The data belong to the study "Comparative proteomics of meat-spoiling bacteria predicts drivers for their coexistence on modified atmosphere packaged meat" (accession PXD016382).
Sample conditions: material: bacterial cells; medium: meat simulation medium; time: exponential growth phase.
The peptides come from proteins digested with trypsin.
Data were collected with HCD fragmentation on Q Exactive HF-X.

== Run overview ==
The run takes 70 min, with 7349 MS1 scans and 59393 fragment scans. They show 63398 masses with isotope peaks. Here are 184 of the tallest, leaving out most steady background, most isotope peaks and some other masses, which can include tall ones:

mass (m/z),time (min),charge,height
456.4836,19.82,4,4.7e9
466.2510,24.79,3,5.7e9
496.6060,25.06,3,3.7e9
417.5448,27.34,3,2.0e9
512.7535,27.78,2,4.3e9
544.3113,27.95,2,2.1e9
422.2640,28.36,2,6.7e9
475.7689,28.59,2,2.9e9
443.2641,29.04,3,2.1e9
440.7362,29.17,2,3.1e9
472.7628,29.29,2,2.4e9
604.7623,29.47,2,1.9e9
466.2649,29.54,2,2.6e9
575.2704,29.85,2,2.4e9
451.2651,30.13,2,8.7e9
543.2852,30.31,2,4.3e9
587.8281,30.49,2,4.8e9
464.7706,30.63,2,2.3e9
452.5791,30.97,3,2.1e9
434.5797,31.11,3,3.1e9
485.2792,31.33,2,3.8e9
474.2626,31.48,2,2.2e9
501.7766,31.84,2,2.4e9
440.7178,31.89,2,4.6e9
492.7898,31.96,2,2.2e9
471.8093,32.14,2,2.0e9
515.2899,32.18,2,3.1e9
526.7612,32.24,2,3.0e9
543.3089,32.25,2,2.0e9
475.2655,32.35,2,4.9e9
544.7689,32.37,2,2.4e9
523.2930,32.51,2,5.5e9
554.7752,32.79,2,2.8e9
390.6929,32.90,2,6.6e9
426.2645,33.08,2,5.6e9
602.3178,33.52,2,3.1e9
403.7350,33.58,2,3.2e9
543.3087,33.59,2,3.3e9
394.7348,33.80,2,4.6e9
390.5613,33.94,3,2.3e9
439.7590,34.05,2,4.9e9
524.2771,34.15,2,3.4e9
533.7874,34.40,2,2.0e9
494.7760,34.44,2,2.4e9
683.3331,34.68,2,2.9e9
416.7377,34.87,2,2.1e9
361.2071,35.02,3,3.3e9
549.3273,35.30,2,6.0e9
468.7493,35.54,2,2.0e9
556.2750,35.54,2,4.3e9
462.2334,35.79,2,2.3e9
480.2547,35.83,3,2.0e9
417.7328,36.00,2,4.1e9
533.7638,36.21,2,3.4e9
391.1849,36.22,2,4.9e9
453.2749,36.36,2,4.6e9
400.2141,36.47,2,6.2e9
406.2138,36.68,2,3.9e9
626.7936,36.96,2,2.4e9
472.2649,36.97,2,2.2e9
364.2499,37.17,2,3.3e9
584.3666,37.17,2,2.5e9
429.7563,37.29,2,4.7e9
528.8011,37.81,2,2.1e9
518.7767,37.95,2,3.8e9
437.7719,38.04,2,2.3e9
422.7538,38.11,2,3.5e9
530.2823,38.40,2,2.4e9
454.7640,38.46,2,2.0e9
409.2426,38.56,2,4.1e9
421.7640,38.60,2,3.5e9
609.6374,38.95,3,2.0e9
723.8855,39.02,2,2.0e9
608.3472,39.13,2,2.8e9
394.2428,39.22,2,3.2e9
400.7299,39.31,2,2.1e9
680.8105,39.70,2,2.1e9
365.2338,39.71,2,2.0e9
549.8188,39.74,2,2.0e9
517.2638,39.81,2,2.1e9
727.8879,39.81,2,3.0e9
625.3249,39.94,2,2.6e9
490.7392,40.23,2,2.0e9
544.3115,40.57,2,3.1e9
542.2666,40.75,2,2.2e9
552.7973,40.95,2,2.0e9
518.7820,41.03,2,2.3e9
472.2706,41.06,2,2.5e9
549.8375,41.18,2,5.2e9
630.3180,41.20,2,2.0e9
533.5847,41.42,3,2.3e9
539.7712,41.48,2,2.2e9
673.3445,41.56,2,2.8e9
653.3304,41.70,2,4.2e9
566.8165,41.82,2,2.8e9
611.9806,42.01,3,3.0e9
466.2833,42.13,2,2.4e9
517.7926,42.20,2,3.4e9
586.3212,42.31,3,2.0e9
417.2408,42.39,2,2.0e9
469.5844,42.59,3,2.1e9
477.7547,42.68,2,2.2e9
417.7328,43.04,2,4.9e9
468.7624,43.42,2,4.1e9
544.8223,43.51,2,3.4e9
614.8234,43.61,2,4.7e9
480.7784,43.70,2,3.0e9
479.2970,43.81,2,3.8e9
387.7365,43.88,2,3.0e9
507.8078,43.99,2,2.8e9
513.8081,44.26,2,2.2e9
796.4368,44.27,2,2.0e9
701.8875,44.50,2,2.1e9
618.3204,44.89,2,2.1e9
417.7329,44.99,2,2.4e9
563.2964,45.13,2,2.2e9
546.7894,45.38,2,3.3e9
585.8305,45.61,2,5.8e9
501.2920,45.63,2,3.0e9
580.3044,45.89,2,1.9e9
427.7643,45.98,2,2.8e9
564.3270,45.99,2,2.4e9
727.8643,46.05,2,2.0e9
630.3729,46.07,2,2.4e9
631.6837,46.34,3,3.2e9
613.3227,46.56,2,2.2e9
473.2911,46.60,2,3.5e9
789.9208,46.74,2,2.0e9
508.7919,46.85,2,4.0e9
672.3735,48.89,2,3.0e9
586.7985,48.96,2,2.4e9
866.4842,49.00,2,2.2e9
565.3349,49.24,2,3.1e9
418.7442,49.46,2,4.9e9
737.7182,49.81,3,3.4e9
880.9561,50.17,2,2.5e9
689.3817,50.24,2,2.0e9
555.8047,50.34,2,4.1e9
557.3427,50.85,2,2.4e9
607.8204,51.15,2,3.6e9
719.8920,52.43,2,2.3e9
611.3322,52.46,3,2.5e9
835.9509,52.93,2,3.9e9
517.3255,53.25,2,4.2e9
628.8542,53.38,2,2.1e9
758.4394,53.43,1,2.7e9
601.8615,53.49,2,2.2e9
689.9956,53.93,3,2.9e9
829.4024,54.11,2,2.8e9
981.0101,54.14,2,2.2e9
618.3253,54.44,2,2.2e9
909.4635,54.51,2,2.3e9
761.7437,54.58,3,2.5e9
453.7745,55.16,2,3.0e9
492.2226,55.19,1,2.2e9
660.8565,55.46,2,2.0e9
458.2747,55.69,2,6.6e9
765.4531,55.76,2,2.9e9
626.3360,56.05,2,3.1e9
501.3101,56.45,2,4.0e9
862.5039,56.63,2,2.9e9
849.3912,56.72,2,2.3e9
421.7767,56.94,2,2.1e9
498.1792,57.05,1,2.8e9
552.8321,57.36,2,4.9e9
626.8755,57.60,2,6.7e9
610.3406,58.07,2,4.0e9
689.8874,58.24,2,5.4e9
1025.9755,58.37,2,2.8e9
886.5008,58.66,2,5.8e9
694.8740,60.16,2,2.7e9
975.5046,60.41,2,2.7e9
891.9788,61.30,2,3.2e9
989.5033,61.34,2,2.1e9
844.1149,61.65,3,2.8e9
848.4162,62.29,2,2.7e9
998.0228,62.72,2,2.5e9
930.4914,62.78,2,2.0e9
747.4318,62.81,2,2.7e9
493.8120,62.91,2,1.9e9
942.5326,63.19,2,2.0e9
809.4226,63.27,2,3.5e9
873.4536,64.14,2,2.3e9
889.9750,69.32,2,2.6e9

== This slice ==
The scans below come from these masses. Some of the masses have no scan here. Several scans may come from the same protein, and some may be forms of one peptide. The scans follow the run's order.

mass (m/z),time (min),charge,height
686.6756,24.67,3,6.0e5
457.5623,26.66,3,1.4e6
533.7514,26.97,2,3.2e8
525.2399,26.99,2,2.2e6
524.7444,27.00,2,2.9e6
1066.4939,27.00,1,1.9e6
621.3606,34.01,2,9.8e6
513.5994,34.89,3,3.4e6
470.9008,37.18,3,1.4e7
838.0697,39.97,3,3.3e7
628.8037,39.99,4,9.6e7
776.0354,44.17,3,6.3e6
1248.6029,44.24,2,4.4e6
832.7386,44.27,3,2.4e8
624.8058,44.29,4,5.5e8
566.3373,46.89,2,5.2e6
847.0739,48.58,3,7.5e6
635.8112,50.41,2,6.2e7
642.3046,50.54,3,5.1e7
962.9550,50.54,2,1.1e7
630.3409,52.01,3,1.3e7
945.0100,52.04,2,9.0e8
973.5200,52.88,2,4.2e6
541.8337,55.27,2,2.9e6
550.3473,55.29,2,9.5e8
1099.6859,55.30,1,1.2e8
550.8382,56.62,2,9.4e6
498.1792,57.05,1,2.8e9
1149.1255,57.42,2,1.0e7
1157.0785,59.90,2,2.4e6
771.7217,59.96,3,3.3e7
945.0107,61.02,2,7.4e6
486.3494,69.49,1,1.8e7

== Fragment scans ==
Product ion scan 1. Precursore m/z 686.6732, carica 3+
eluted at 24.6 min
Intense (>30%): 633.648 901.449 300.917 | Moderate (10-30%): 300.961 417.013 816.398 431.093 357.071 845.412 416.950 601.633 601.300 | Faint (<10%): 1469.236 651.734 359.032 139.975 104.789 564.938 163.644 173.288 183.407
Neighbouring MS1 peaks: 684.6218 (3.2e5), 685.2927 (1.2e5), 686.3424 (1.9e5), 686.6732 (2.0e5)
Rank 1: unassigned

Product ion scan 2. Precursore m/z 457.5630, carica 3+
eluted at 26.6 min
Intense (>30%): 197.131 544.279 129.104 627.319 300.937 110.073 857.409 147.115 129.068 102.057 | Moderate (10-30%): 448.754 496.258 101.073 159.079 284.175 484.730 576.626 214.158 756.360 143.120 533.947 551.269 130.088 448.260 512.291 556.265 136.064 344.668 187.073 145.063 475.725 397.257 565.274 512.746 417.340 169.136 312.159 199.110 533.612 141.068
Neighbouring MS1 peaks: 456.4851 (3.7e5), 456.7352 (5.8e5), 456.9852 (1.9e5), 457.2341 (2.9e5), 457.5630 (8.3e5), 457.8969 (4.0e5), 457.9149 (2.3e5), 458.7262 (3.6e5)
Rank 1: QISGQTEDDLHK (almost certain)
Labelled peaks: 101.073 a1 | 102.057 E immonium | 110.073 H immonium | 129.104 y1-18 | 130.088 y1-17 | 147.115 y1 | 214.158 a2 | 284.175 y2 | 312.159 b3-17 | 397.257 y3 | 484.730 y8-17(2+) | 496.258 b5-18 | 512.291 y4 | 512.746 y9-18(2+) | 556.265 y10-18(2+) | 565.274 y10(2+) | 627.319 y5 | 756.360 y6 | 857.409 y7

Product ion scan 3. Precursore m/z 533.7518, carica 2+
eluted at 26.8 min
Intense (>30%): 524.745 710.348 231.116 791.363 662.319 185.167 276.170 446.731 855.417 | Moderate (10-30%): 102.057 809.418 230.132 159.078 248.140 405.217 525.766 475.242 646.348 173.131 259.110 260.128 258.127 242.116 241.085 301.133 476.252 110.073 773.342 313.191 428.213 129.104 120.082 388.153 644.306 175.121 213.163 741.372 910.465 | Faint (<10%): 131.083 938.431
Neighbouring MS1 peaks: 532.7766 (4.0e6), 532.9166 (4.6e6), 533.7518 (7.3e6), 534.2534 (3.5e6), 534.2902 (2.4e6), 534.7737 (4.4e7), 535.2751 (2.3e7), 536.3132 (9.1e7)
Rank 1: QFEEGAETR (almost certain)
Labelled peaks: 102.057 E immonium | 120.082 F immonium | 175.121 y1 | 248.140 a2 | 258.127 b2-18 | 259.110 b2-17 | 276.170 y2 | 388.153 b3-17 | 405.217 y3 | 476.252 y4 | 524.745 p-18(2+) | 644.306 y6-18 | 662.319 y6 | 791.363 y7 | 938.431 y8

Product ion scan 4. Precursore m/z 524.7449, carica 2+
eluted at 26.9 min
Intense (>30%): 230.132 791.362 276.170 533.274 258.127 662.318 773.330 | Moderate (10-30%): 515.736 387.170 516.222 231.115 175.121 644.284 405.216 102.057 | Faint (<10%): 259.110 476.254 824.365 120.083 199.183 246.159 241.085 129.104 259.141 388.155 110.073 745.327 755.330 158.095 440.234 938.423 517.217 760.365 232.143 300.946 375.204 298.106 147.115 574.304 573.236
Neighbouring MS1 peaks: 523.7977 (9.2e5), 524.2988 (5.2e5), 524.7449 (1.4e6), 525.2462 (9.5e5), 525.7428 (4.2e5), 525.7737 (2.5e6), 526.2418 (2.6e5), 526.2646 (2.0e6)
Rank 1: not identified

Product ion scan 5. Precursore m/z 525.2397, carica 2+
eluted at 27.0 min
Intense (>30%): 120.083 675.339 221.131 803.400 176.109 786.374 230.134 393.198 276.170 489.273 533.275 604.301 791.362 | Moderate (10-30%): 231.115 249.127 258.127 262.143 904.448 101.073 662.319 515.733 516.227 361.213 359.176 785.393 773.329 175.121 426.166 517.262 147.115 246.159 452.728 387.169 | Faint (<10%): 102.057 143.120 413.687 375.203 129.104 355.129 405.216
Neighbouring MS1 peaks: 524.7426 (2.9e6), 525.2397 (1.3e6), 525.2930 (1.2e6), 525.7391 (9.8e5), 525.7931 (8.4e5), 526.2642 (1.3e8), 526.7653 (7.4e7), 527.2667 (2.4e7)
Compared with scan 3, this peptide measures about 17.02 Da lighter. Shared peaks include scan 3's y1, y2, y3, y6 and y7.
Rank 1: (-17.03)-QFEEGAETR (almost certain)
Labelled peaks: 101.073 Q immonium | 102.057 E immonium | 120.083 F immonium | 175.121 y1 | 231.115 a2 | 276.170 y2 | 405.216 y3 | 516.227 p-18(2+) | 533.275 y5 | 662.319 y6 | 791.362 y7

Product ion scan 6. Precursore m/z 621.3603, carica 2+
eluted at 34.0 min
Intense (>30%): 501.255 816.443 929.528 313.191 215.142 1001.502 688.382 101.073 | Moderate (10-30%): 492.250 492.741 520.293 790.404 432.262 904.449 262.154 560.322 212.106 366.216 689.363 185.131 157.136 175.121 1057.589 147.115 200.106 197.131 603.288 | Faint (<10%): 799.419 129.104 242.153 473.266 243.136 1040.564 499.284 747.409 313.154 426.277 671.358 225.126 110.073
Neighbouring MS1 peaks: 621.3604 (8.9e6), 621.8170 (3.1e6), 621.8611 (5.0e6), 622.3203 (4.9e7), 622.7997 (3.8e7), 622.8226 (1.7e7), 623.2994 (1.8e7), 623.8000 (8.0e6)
Rank 1: LAQLQQQGISR (almost certain)
Labelled peaks: 101.073 Q immonium | 157.136 a2 | 175.121 y1 | 185.131 b2 | 200.106 int. AQ | 242.153 int. QL | 262.154 y2 | 313.191 b3 | 426.277 b4 | 432.262 y4 | 520.293 y9-18(2+) | 560.322 y5 | 671.358 y6-17 | 688.382 y6 | 799.419 y7-17 | 816.443 y7 | 929.528 y8 | 1040.564 y9-17 | 1057.589 y9

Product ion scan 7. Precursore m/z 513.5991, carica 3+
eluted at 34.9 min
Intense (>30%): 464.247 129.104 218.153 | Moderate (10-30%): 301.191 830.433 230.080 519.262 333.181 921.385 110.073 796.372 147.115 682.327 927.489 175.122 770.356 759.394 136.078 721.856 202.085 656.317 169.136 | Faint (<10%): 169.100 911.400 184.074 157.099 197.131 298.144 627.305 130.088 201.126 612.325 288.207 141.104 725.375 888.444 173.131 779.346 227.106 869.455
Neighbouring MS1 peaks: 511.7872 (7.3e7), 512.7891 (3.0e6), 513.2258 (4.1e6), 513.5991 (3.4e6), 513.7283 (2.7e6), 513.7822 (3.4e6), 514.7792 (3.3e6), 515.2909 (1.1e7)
Rank 1: KVPEAMIDEDVHR (about even)
Labelled peaks: 110.073 H immonium | 175.122 y1 | 656.317 y11(2+) | 770.356 y6

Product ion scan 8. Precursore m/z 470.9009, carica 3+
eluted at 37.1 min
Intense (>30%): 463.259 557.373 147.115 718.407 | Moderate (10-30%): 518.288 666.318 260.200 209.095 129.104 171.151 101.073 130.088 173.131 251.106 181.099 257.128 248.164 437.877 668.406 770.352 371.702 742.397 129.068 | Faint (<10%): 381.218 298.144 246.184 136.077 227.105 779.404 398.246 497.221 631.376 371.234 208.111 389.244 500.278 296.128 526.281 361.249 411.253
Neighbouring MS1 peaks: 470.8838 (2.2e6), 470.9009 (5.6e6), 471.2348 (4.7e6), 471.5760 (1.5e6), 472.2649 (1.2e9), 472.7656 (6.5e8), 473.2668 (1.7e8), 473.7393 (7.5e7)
Rank 1: VPEAMIDEDVHR (highly likely)
Labelled peaks: 411.253 y3 | 526.281 y4 | 770.352 y6

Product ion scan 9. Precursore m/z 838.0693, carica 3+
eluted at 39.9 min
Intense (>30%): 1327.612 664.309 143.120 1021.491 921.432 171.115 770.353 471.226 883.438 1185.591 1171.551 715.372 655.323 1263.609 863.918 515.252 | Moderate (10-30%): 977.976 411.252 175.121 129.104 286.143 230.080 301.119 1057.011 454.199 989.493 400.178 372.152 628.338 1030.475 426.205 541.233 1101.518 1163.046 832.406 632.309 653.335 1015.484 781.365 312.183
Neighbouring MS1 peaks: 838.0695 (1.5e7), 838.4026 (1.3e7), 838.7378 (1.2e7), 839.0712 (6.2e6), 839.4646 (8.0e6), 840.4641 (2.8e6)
Rank 1: AVDNASIDGDKVPEAM(+15.99)IDEDVHR (almost certain)
Labelled peaks: 143.120 a2 | 171.115 b2 | 175.121 y1 | 230.080 int. DN | 286.143 b3 | 301.119 int. DNA | 312.183 y2 | 411.252 y3 | 454.199 b5-17 | 471.226 b5 | 541.233 b6-17 | 632.309 y11-64(2+) | 653.335 b7-18 | 655.323 y5 | 664.309 y11(2+) | 770.353 y6 | 781.365 y21(3+) | 863.918 y15(2+) | 883.438 y7 | 921.432 y16(2+) | 977.976 y17(2+) | 989.493 y18-64(2+) | 1021.491 y18(2+) | 1030.475 y8 | 1057.011 y19(2+) | 1101.518 y9 | 1171.551 y21(2+) | 1185.591 b12 | 1263.609 y11-64 | 1327.612 y11

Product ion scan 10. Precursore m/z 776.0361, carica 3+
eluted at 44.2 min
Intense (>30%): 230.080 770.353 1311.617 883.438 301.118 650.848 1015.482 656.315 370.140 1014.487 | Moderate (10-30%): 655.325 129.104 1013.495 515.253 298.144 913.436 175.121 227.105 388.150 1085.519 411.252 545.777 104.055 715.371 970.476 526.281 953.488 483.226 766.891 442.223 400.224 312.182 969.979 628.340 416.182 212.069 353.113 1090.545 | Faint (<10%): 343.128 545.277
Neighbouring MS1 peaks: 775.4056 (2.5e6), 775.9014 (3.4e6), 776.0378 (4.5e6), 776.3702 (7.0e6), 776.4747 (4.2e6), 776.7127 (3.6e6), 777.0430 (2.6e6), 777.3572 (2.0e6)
Against scan 8, the neutral mass is about 915.41 Da heavier. Shared peaks include that scan's y3, y4 and y6.
Rank 1: DNASIDGDKVPEAMIDEDVHR (almost certain)
Labelled peaks: 104.055 M immonium | 175.121 y1 | 212.069 b2-18 | 227.105 int. PE | 230.080 b2 | 298.144 int. PEA | 301.118 b3 | 312.182 y2 | 370.140 b4-18 | 388.150 b4 | 400.224 int. GDKV | 411.252 y3 | 416.182 int. DGDK | 442.223 y7(2+) | 483.226 b5-18 | 526.281 y4 | 655.325 y5 | 656.315 y11(2+) | 770.353 y6 | 883.438 y7 | 913.436 y16(2+) | 969.979 y17(2+) | 970.476 y17(2+) 13C | 1013.495 y18(2+) | 1014.487 y8 | 1015.482 b10 | 1085.519 y9 | 1311.617 y11

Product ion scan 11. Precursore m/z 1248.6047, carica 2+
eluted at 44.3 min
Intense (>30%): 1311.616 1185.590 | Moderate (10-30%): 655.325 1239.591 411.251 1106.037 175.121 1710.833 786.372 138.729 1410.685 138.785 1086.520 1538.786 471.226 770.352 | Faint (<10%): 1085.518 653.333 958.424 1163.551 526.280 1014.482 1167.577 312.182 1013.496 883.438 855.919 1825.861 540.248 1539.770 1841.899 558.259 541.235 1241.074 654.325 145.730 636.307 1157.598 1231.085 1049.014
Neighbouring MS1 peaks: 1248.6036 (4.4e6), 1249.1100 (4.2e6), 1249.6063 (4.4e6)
Relative to scan 9, this peptide measures about 15.99 Da lighter. The peaks in common include that scan's b5, b12, y1, y2, y3, y5, y6 and y7. Moved by the same mass, divided by the ion's charge: that scan's y8 to 1014.482, y9 to 1085.518, y11 to 1311.616, y15(2+) to 855.919, y18(2+) to 1013.496.
Rank 1: AVDNASIDGDKVPEAMIDEDVHR (almost certain)
Labelled peaks: 175.121 y1 | 312.182 y2 | 411.251 y3 | 471.226 b5 | 526.280 y4 | 540.248 b6-18 | 541.235 b6-17 | 558.259 b6 | 653.333 b7-18 | 655.325 y5 | 770.352 y6 | 786.372 b8 | 855.919 y15(2+) | 883.438 y7 | 958.424 b10 | 1013.496 y18(2+) | 1014.482 y8 | 1049.014 y19(2+) | 1085.518 y9 | 1086.520 b11 | 1106.037 y20(2+) | 1157.598 a12 | 1163.551 y21(2+) | 1167.577 b12-18 | 1185.590 b12 | 1239.591 p-18(2+) | 1311.616 y11 | 1410.685 y12 | 1538.786 y13 | 1710.833 y15 | 1825.861 y16

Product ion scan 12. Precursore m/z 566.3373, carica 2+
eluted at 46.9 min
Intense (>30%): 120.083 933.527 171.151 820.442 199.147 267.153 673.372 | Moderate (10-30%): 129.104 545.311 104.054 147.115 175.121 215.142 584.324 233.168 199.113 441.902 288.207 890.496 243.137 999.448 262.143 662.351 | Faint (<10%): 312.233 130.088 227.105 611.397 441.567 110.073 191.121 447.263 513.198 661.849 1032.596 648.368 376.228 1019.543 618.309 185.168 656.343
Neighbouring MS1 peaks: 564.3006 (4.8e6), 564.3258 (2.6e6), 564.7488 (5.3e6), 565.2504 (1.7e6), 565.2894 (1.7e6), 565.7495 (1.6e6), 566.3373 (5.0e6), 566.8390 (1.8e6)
Rank 1: VVIFQQEIR (almost certain)
Labelled peaks: 120.083 F immonium | 171.151 a2 | 175.121 y1 | 199.147 b2 | 215.142 int. EI-28 | 243.137 int. EI | 288.207 y2 | 312.233 b3 | 545.311 y4 | 656.343 y5-17 | 673.372 y5 | 820.442 y6 | 933.527 y7 | 1032.596 y8

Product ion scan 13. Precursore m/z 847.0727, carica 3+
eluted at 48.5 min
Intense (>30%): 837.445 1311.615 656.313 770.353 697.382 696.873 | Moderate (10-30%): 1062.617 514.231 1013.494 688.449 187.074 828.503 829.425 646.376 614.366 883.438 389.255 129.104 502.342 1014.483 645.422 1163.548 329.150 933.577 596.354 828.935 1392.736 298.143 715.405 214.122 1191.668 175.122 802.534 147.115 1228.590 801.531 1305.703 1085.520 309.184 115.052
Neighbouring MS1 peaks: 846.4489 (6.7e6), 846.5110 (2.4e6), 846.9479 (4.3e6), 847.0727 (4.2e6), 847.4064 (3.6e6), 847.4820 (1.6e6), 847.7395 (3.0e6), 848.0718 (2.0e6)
Rank 1: (+43.01)-AVDNASIDGDKVPEAMIDEDVHR (less likely)
Labelled peaks: 115.052 b1 | 175.122 y1 | 214.122 b2 | 298.143 int. PEA | 329.150 b3 | 514.231 b5 | 656.313 y11(2+) | 770.353 y6 | 883.438 y7 | 1013.494 y18(2+) | 1014.483 y8 | 1085.520 y9 | 1163.548 y21(2+) | 1228.590 b12 | 1311.615 y11

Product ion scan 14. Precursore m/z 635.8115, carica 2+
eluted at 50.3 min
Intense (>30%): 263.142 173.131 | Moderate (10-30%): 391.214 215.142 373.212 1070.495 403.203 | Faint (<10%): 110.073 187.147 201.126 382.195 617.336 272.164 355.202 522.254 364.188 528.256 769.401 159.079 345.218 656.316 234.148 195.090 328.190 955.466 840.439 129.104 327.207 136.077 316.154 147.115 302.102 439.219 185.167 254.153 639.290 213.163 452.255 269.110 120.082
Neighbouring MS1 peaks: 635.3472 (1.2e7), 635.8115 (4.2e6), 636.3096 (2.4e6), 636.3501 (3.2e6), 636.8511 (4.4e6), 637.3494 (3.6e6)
Rank 1: SLDDALQYMSK (almost certain)
Labelled peaks: 129.104 y1-18 | 136.077 Y immonium | 147.115 y1 | 173.131 a2 | 201.126 b2 | 234.148 y2 | 302.102 int. DDA | 316.154 b3 | 528.256 y4 | 639.290 y5-17 | 656.316 y5 | 769.401 y6 | 840.439 y7 | 955.466 y8 | 1070.495 y9

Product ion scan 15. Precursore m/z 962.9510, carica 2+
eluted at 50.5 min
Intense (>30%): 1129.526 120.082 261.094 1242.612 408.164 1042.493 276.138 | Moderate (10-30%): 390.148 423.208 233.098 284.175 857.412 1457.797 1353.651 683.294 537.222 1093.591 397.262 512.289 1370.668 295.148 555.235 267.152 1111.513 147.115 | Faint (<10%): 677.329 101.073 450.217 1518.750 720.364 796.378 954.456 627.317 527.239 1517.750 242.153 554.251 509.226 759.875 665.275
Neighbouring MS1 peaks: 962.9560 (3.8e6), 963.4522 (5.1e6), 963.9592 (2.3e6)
Against scan 2, the neutral mass is about 554.22 Da heavier. The peaks in common include scan 2's y1, y2, y3, y4, y5 and y7.
Rank 1: EMFFQISGQTEDDLHK (almost certain)
Labelled peaks: 101.073 Q immonium | 120.082 F immonium | 147.115 y1 | 233.098 a2 | 242.153 int. QI | 261.094 b2 | 267.152 y2-17 | 276.138 int. FQ | 284.175 y2 | 295.148 int. FF | 397.262 y3 | 408.164 b3 | 423.208 int. FFQ | 512.289 y4 | 527.239 a4 | 537.222 b4-18 | 554.251 int. MFFQ | 555.235 b4 | 627.317 y5 | 677.329 y12-17(2+) | 683.294 b5 | 796.378 b6 | 857.412 y7 | 1042.493 y9 | 1111.513 y10-18 | 1129.526 y10 | 1242.612 y11 | 1353.651 y12-17 | 1370.668 y12 | 1517.750 y13 | 1518.750 y13 13C

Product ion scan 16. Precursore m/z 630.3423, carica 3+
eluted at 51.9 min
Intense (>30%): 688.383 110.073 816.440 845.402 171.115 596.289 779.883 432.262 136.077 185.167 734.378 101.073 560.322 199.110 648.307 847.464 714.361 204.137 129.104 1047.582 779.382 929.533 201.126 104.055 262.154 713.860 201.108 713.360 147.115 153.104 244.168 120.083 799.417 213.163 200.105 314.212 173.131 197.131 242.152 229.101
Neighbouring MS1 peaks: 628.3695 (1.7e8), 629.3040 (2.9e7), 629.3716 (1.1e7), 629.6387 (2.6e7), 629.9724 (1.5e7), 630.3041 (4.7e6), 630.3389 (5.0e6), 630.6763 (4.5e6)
Against scan 6, this peptide measures about 647.30 Da heavier. Shared peaks include that scan's y2, y4, y5, y6, y7 and y8.
Rank 1: QIDQYLAQLQQQGISR (almost certain)
Labelled peaks: 101.073 a1 | 136.077 Y immonium | 242.152 b2 | 262.154 y2 | 432.262 y4 | 560.322 y5 | 648.307 b5 | 688.383 y6 | 799.417 y7-17 | 816.440 y7 | 929.533 y8

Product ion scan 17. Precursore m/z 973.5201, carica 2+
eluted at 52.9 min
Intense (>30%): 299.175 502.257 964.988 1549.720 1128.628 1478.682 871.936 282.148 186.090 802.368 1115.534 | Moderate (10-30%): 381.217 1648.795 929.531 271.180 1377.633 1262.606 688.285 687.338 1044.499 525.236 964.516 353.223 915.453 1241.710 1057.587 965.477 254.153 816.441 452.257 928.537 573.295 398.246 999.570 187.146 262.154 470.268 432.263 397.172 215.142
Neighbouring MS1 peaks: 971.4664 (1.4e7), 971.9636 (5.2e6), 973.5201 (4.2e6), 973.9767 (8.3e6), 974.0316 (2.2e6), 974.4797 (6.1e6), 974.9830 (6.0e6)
Compared with scan 16, this peptide measures about 57.02 Da heavier. The peaks in common include that scan's y2, y4, y7 and y8. Moved by the same mass: scan 16's b2 to 299.175.
Rank 1: (+57.02)-QIDQYLAQLQQQGISR (more likely than not)
Labelled peaks: 186.090 b1 | 262.154 y2 | 271.180 a2 | 282.148 b2-17 | 299.175 b2 | 432.263 y4 | 525.236 b4-17 | 816.441 y7 | 929.531 y8 | 964.516 p-18(2+) | 1057.587 y9 | 1128.628 y10 | 1241.710 y11

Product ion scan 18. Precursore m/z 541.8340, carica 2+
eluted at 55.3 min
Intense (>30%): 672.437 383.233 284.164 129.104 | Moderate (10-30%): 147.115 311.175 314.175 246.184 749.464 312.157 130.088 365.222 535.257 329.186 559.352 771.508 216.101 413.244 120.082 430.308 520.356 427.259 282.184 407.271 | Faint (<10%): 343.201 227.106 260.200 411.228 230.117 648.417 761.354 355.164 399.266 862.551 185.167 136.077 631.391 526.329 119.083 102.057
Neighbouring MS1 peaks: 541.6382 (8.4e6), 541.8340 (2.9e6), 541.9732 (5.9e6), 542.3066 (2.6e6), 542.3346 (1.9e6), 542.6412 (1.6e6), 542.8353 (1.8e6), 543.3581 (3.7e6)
Rank 1: TN(-17.03)LVLEAIVK (less likely)
Labelled peaks: 102.057 E immonium | 129.104 y1-18 | 130.088 y1-17 | 147.115 y1 | 246.184 y2 | 284.164 a3 | 312.157 b3 | 314.175 int. LEA | 383.233 a4 | 411.228 b4 | 413.244 int. VLEA | 427.259 int. LEAI | 430.308 y4 | 559.352 y5 | 672.437 y6 | 771.508 y7

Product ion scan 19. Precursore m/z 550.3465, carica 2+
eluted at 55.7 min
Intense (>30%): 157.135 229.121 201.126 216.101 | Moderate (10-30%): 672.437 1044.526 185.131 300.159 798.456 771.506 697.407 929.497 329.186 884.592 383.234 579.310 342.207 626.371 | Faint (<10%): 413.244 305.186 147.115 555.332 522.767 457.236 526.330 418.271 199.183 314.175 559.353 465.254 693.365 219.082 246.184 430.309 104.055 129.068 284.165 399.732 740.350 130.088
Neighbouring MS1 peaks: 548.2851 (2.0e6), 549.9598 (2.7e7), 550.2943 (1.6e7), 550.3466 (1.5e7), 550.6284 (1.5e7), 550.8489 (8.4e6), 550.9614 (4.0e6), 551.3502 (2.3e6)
Rank 1: TNLVLEAIVK (almost certain)
Labelled peaks: 130.088 y1-17 | 147.115 y1 | 216.101 b2 | 246.184 y2 | 314.175 int. LEA | 329.186 b3 | 342.207 int. VLE | 413.244 int. VLEA | 430.309 y4 | 559.353 y5 | 672.437 y6 | 771.506 y7 | 884.592 y8

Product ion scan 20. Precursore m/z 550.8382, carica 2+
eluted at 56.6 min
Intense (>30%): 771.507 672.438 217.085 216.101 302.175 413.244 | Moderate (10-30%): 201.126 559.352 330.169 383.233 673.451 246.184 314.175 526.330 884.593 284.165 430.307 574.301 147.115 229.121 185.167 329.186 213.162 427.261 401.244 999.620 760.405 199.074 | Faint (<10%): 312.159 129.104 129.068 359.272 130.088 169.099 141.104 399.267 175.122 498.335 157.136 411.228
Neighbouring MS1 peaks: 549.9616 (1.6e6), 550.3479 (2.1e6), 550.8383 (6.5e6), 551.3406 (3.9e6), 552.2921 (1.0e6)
Compared with scan 19, this peptide measures about 0.98 Da heavier. The peaks in common include that scan's y1, y2, y4, y5, y6, y7 and y8. Shifted by that mass: that scan's b2 to 217.085, b3 to 330.169.
Rank 1: TN(+0.98)LVLEAIVK (almost certain)
Labelled peaks: 129.104 y1-18 | 130.088 y1-17 | 147.115 y1 | 185.167 int. LV-28 | 199.074 b2-18 | 201.126 int. N(+0.98)L-28 | 213.162 int. LV | 217.085 b2 | 229.121 int. N(+0.98)L | 246.184 y2 | 302.175 a3 | 312.159 b3-18 | 314.175 int. LEA | 330.169 b3 | 359.272 y3 | 411.228 b4-18 | 413.244 int. VLEA | 427.261 int. LEAI | 430.307 y4 | 559.352 y5 | 672.438 y6 | 771.507 y7 | 884.593 y8 | 999.620 y9

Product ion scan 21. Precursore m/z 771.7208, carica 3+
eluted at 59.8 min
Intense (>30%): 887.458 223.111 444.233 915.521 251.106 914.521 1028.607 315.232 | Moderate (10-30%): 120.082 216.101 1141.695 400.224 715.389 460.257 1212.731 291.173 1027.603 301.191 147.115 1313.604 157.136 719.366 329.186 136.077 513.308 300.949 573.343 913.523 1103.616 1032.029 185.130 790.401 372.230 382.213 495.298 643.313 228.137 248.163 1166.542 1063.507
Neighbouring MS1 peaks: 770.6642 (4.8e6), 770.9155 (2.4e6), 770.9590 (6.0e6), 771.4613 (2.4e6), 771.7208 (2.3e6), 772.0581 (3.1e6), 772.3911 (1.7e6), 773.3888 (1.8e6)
Rank 1: SYLNFFEHQFLPAADDAVTK (highly likely)
Labelled peaks: 120.082 F immonium | 136.077 Y immonium | 147.115 y1 | 223.111 a2 | 228.137 int. LN | 248.163 y2 | 251.106 b2 | 444.233 y9(2+) | 719.366 y7 | 790.401 y8 | 887.458 y9 | 1032.029 y18(2+) | 1166.542 b9 | 1313.604 b10

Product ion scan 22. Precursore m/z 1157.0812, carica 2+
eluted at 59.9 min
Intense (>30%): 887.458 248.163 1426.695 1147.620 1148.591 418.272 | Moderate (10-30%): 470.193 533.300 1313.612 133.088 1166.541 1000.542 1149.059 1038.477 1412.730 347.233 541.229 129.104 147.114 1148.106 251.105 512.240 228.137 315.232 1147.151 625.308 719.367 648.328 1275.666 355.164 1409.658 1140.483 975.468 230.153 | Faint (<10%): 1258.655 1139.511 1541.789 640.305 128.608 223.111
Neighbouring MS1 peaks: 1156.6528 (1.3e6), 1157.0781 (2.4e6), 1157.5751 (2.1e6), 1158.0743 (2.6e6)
Same neutral mass as scan 21, at another charge and at about the same time. The peaks in common include that scan's b2, b9, b10, y1, y2, y7 and y9.
Rank 1: SYLNFFEHQFLPAADDAVTK (almost certain)
Labelled peaks: 129.104 y1-18 | 147.114 y1 | 223.111 a2 | 228.137 int. LN | 230.153 y2-18 | 248.163 y2 | 251.105 b2 | 347.233 y3 | 355.164 int. PAAD | 418.272 y4 | 470.193 int. PAADD | 533.300 y5 | 541.229 int. PAADDA | 625.308 b5 | 648.328 y6 | 719.367 y7 | 887.458 y9 | 1000.542 y10 | 1038.477 b8 | 1147.620 y11 | 1166.541 b9 | 1258.655 y12-17 | 1275.666 y12 | 1313.612 b10 | 1409.658 b11-17 | 1412.730 y13 | 1426.695 b11 | 1541.789 y14

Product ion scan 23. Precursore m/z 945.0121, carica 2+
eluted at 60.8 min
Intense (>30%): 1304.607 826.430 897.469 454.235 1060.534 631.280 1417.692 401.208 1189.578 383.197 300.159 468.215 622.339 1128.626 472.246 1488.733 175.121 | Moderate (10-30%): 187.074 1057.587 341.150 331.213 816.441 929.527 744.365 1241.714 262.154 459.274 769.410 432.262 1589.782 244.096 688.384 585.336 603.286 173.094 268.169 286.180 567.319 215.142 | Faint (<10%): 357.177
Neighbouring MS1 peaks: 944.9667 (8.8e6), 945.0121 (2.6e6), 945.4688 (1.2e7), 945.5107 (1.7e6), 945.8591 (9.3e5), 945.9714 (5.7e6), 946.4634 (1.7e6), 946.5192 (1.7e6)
Same neutral mass as scan 16, at another charge, but 9 min later. Shared peaks include that scan's y2, y4, y6, y7 and y8.
Rank 1: QIDQYLAQLQQQGISR (almost certain)
Labelled peaks: 175.121 y1 | 262.154 y2 | 432.262 y4 | 468.215 b4-17 | 631.280 b5-17 | 688.384 y6 | 744.365 b6-17 | 816.441 y7 | 929.527 y8 | 1057.587 y9 | 1128.626 y10 | 1241.714 y11

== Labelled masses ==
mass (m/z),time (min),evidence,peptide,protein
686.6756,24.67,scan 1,unknown,-
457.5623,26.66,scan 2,QISGQTEDDLHK,tig
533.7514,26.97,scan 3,QFEEGAETR,tig
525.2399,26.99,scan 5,(-17.03)-QFEEGAETR,tig
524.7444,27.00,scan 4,unknown,-
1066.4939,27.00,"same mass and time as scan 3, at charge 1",QFEEGAETR,tig
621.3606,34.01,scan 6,LAQLQQQGISR,tig
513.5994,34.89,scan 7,KVPEAMIDEDVHR (only a guess),"tig, if the peptide is right"
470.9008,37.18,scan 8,VPEAMIDEDVHR,tig
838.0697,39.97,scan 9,AVDNASIDGDKVPEAM(+15.99)IDEDVHR,tig
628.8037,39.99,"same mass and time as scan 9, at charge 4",AVDNASIDGDKVPEAM(+15.99)IDEDVHR,tig
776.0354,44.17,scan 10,DNASIDGDKVPEAMIDEDVHR,tig
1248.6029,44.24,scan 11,AVDNASIDGDKVPEAMIDEDVHR,tig
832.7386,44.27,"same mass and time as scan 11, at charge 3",AVDNASIDGDKVPEAMIDEDVHR,tig
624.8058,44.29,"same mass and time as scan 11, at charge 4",AVDNASIDGDKVPEAMIDEDVHR,tig
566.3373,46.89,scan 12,VVIFQQEIR,cdaA
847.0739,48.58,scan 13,(+43.01)-AVDNASIDGDKVPEAMIDEDVHR (only a guess),"tig, if the peptide is right"
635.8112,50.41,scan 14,SLDDALQYMSK,cdaA
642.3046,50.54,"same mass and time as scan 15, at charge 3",EMFFQISGQTEDDLHK,tig
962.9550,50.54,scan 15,EMFFQISGQTEDDLHK,tig
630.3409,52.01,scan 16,QIDQYLAQLQQQGISR,tig
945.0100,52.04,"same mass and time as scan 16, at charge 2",QIDQYLAQLQQQGISR,tig
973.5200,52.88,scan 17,(+57.02)-QIDQYLAQLQQQGISR (uncertain),"tig, if the peptide is right"
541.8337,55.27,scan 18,TN(-17.03)LVLEAIVK (only a guess),"tig, if the peptide is right"
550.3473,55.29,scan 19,TNLVLEAIVK,tig
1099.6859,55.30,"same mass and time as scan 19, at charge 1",TNLVLEAIVK,tig
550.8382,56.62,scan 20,TN(+0.98)LVLEAIVK,tig
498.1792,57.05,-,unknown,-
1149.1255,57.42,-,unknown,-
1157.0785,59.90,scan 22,SYLNFFEHQFLPAADDAVTK,cdaA
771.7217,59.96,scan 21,SYLNFFEHQFLPAADDAVTK,cdaA
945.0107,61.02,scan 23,QIDQYLAQLQQQGISR,tig
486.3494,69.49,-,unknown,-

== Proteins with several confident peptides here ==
- Scans 2, 3, 5, 6, 8, 9, 10, 11, 15, 16, 19, 20 and 23: 9 peptides of Trigger factor (tig, A0ABM9UZM0). These scans cover residues 298-361 and 364-373 of its 431 residues. Scans 7, 13, 17 and 18 may belong here too.
- Scans 12, 14, 21 and 22: 3 peptides of Diadenylate cyclase (cdaA, A0A9Q3SWZ2). These scans cover residues 76-84, 112-122 and 241-260 of its 271 residues.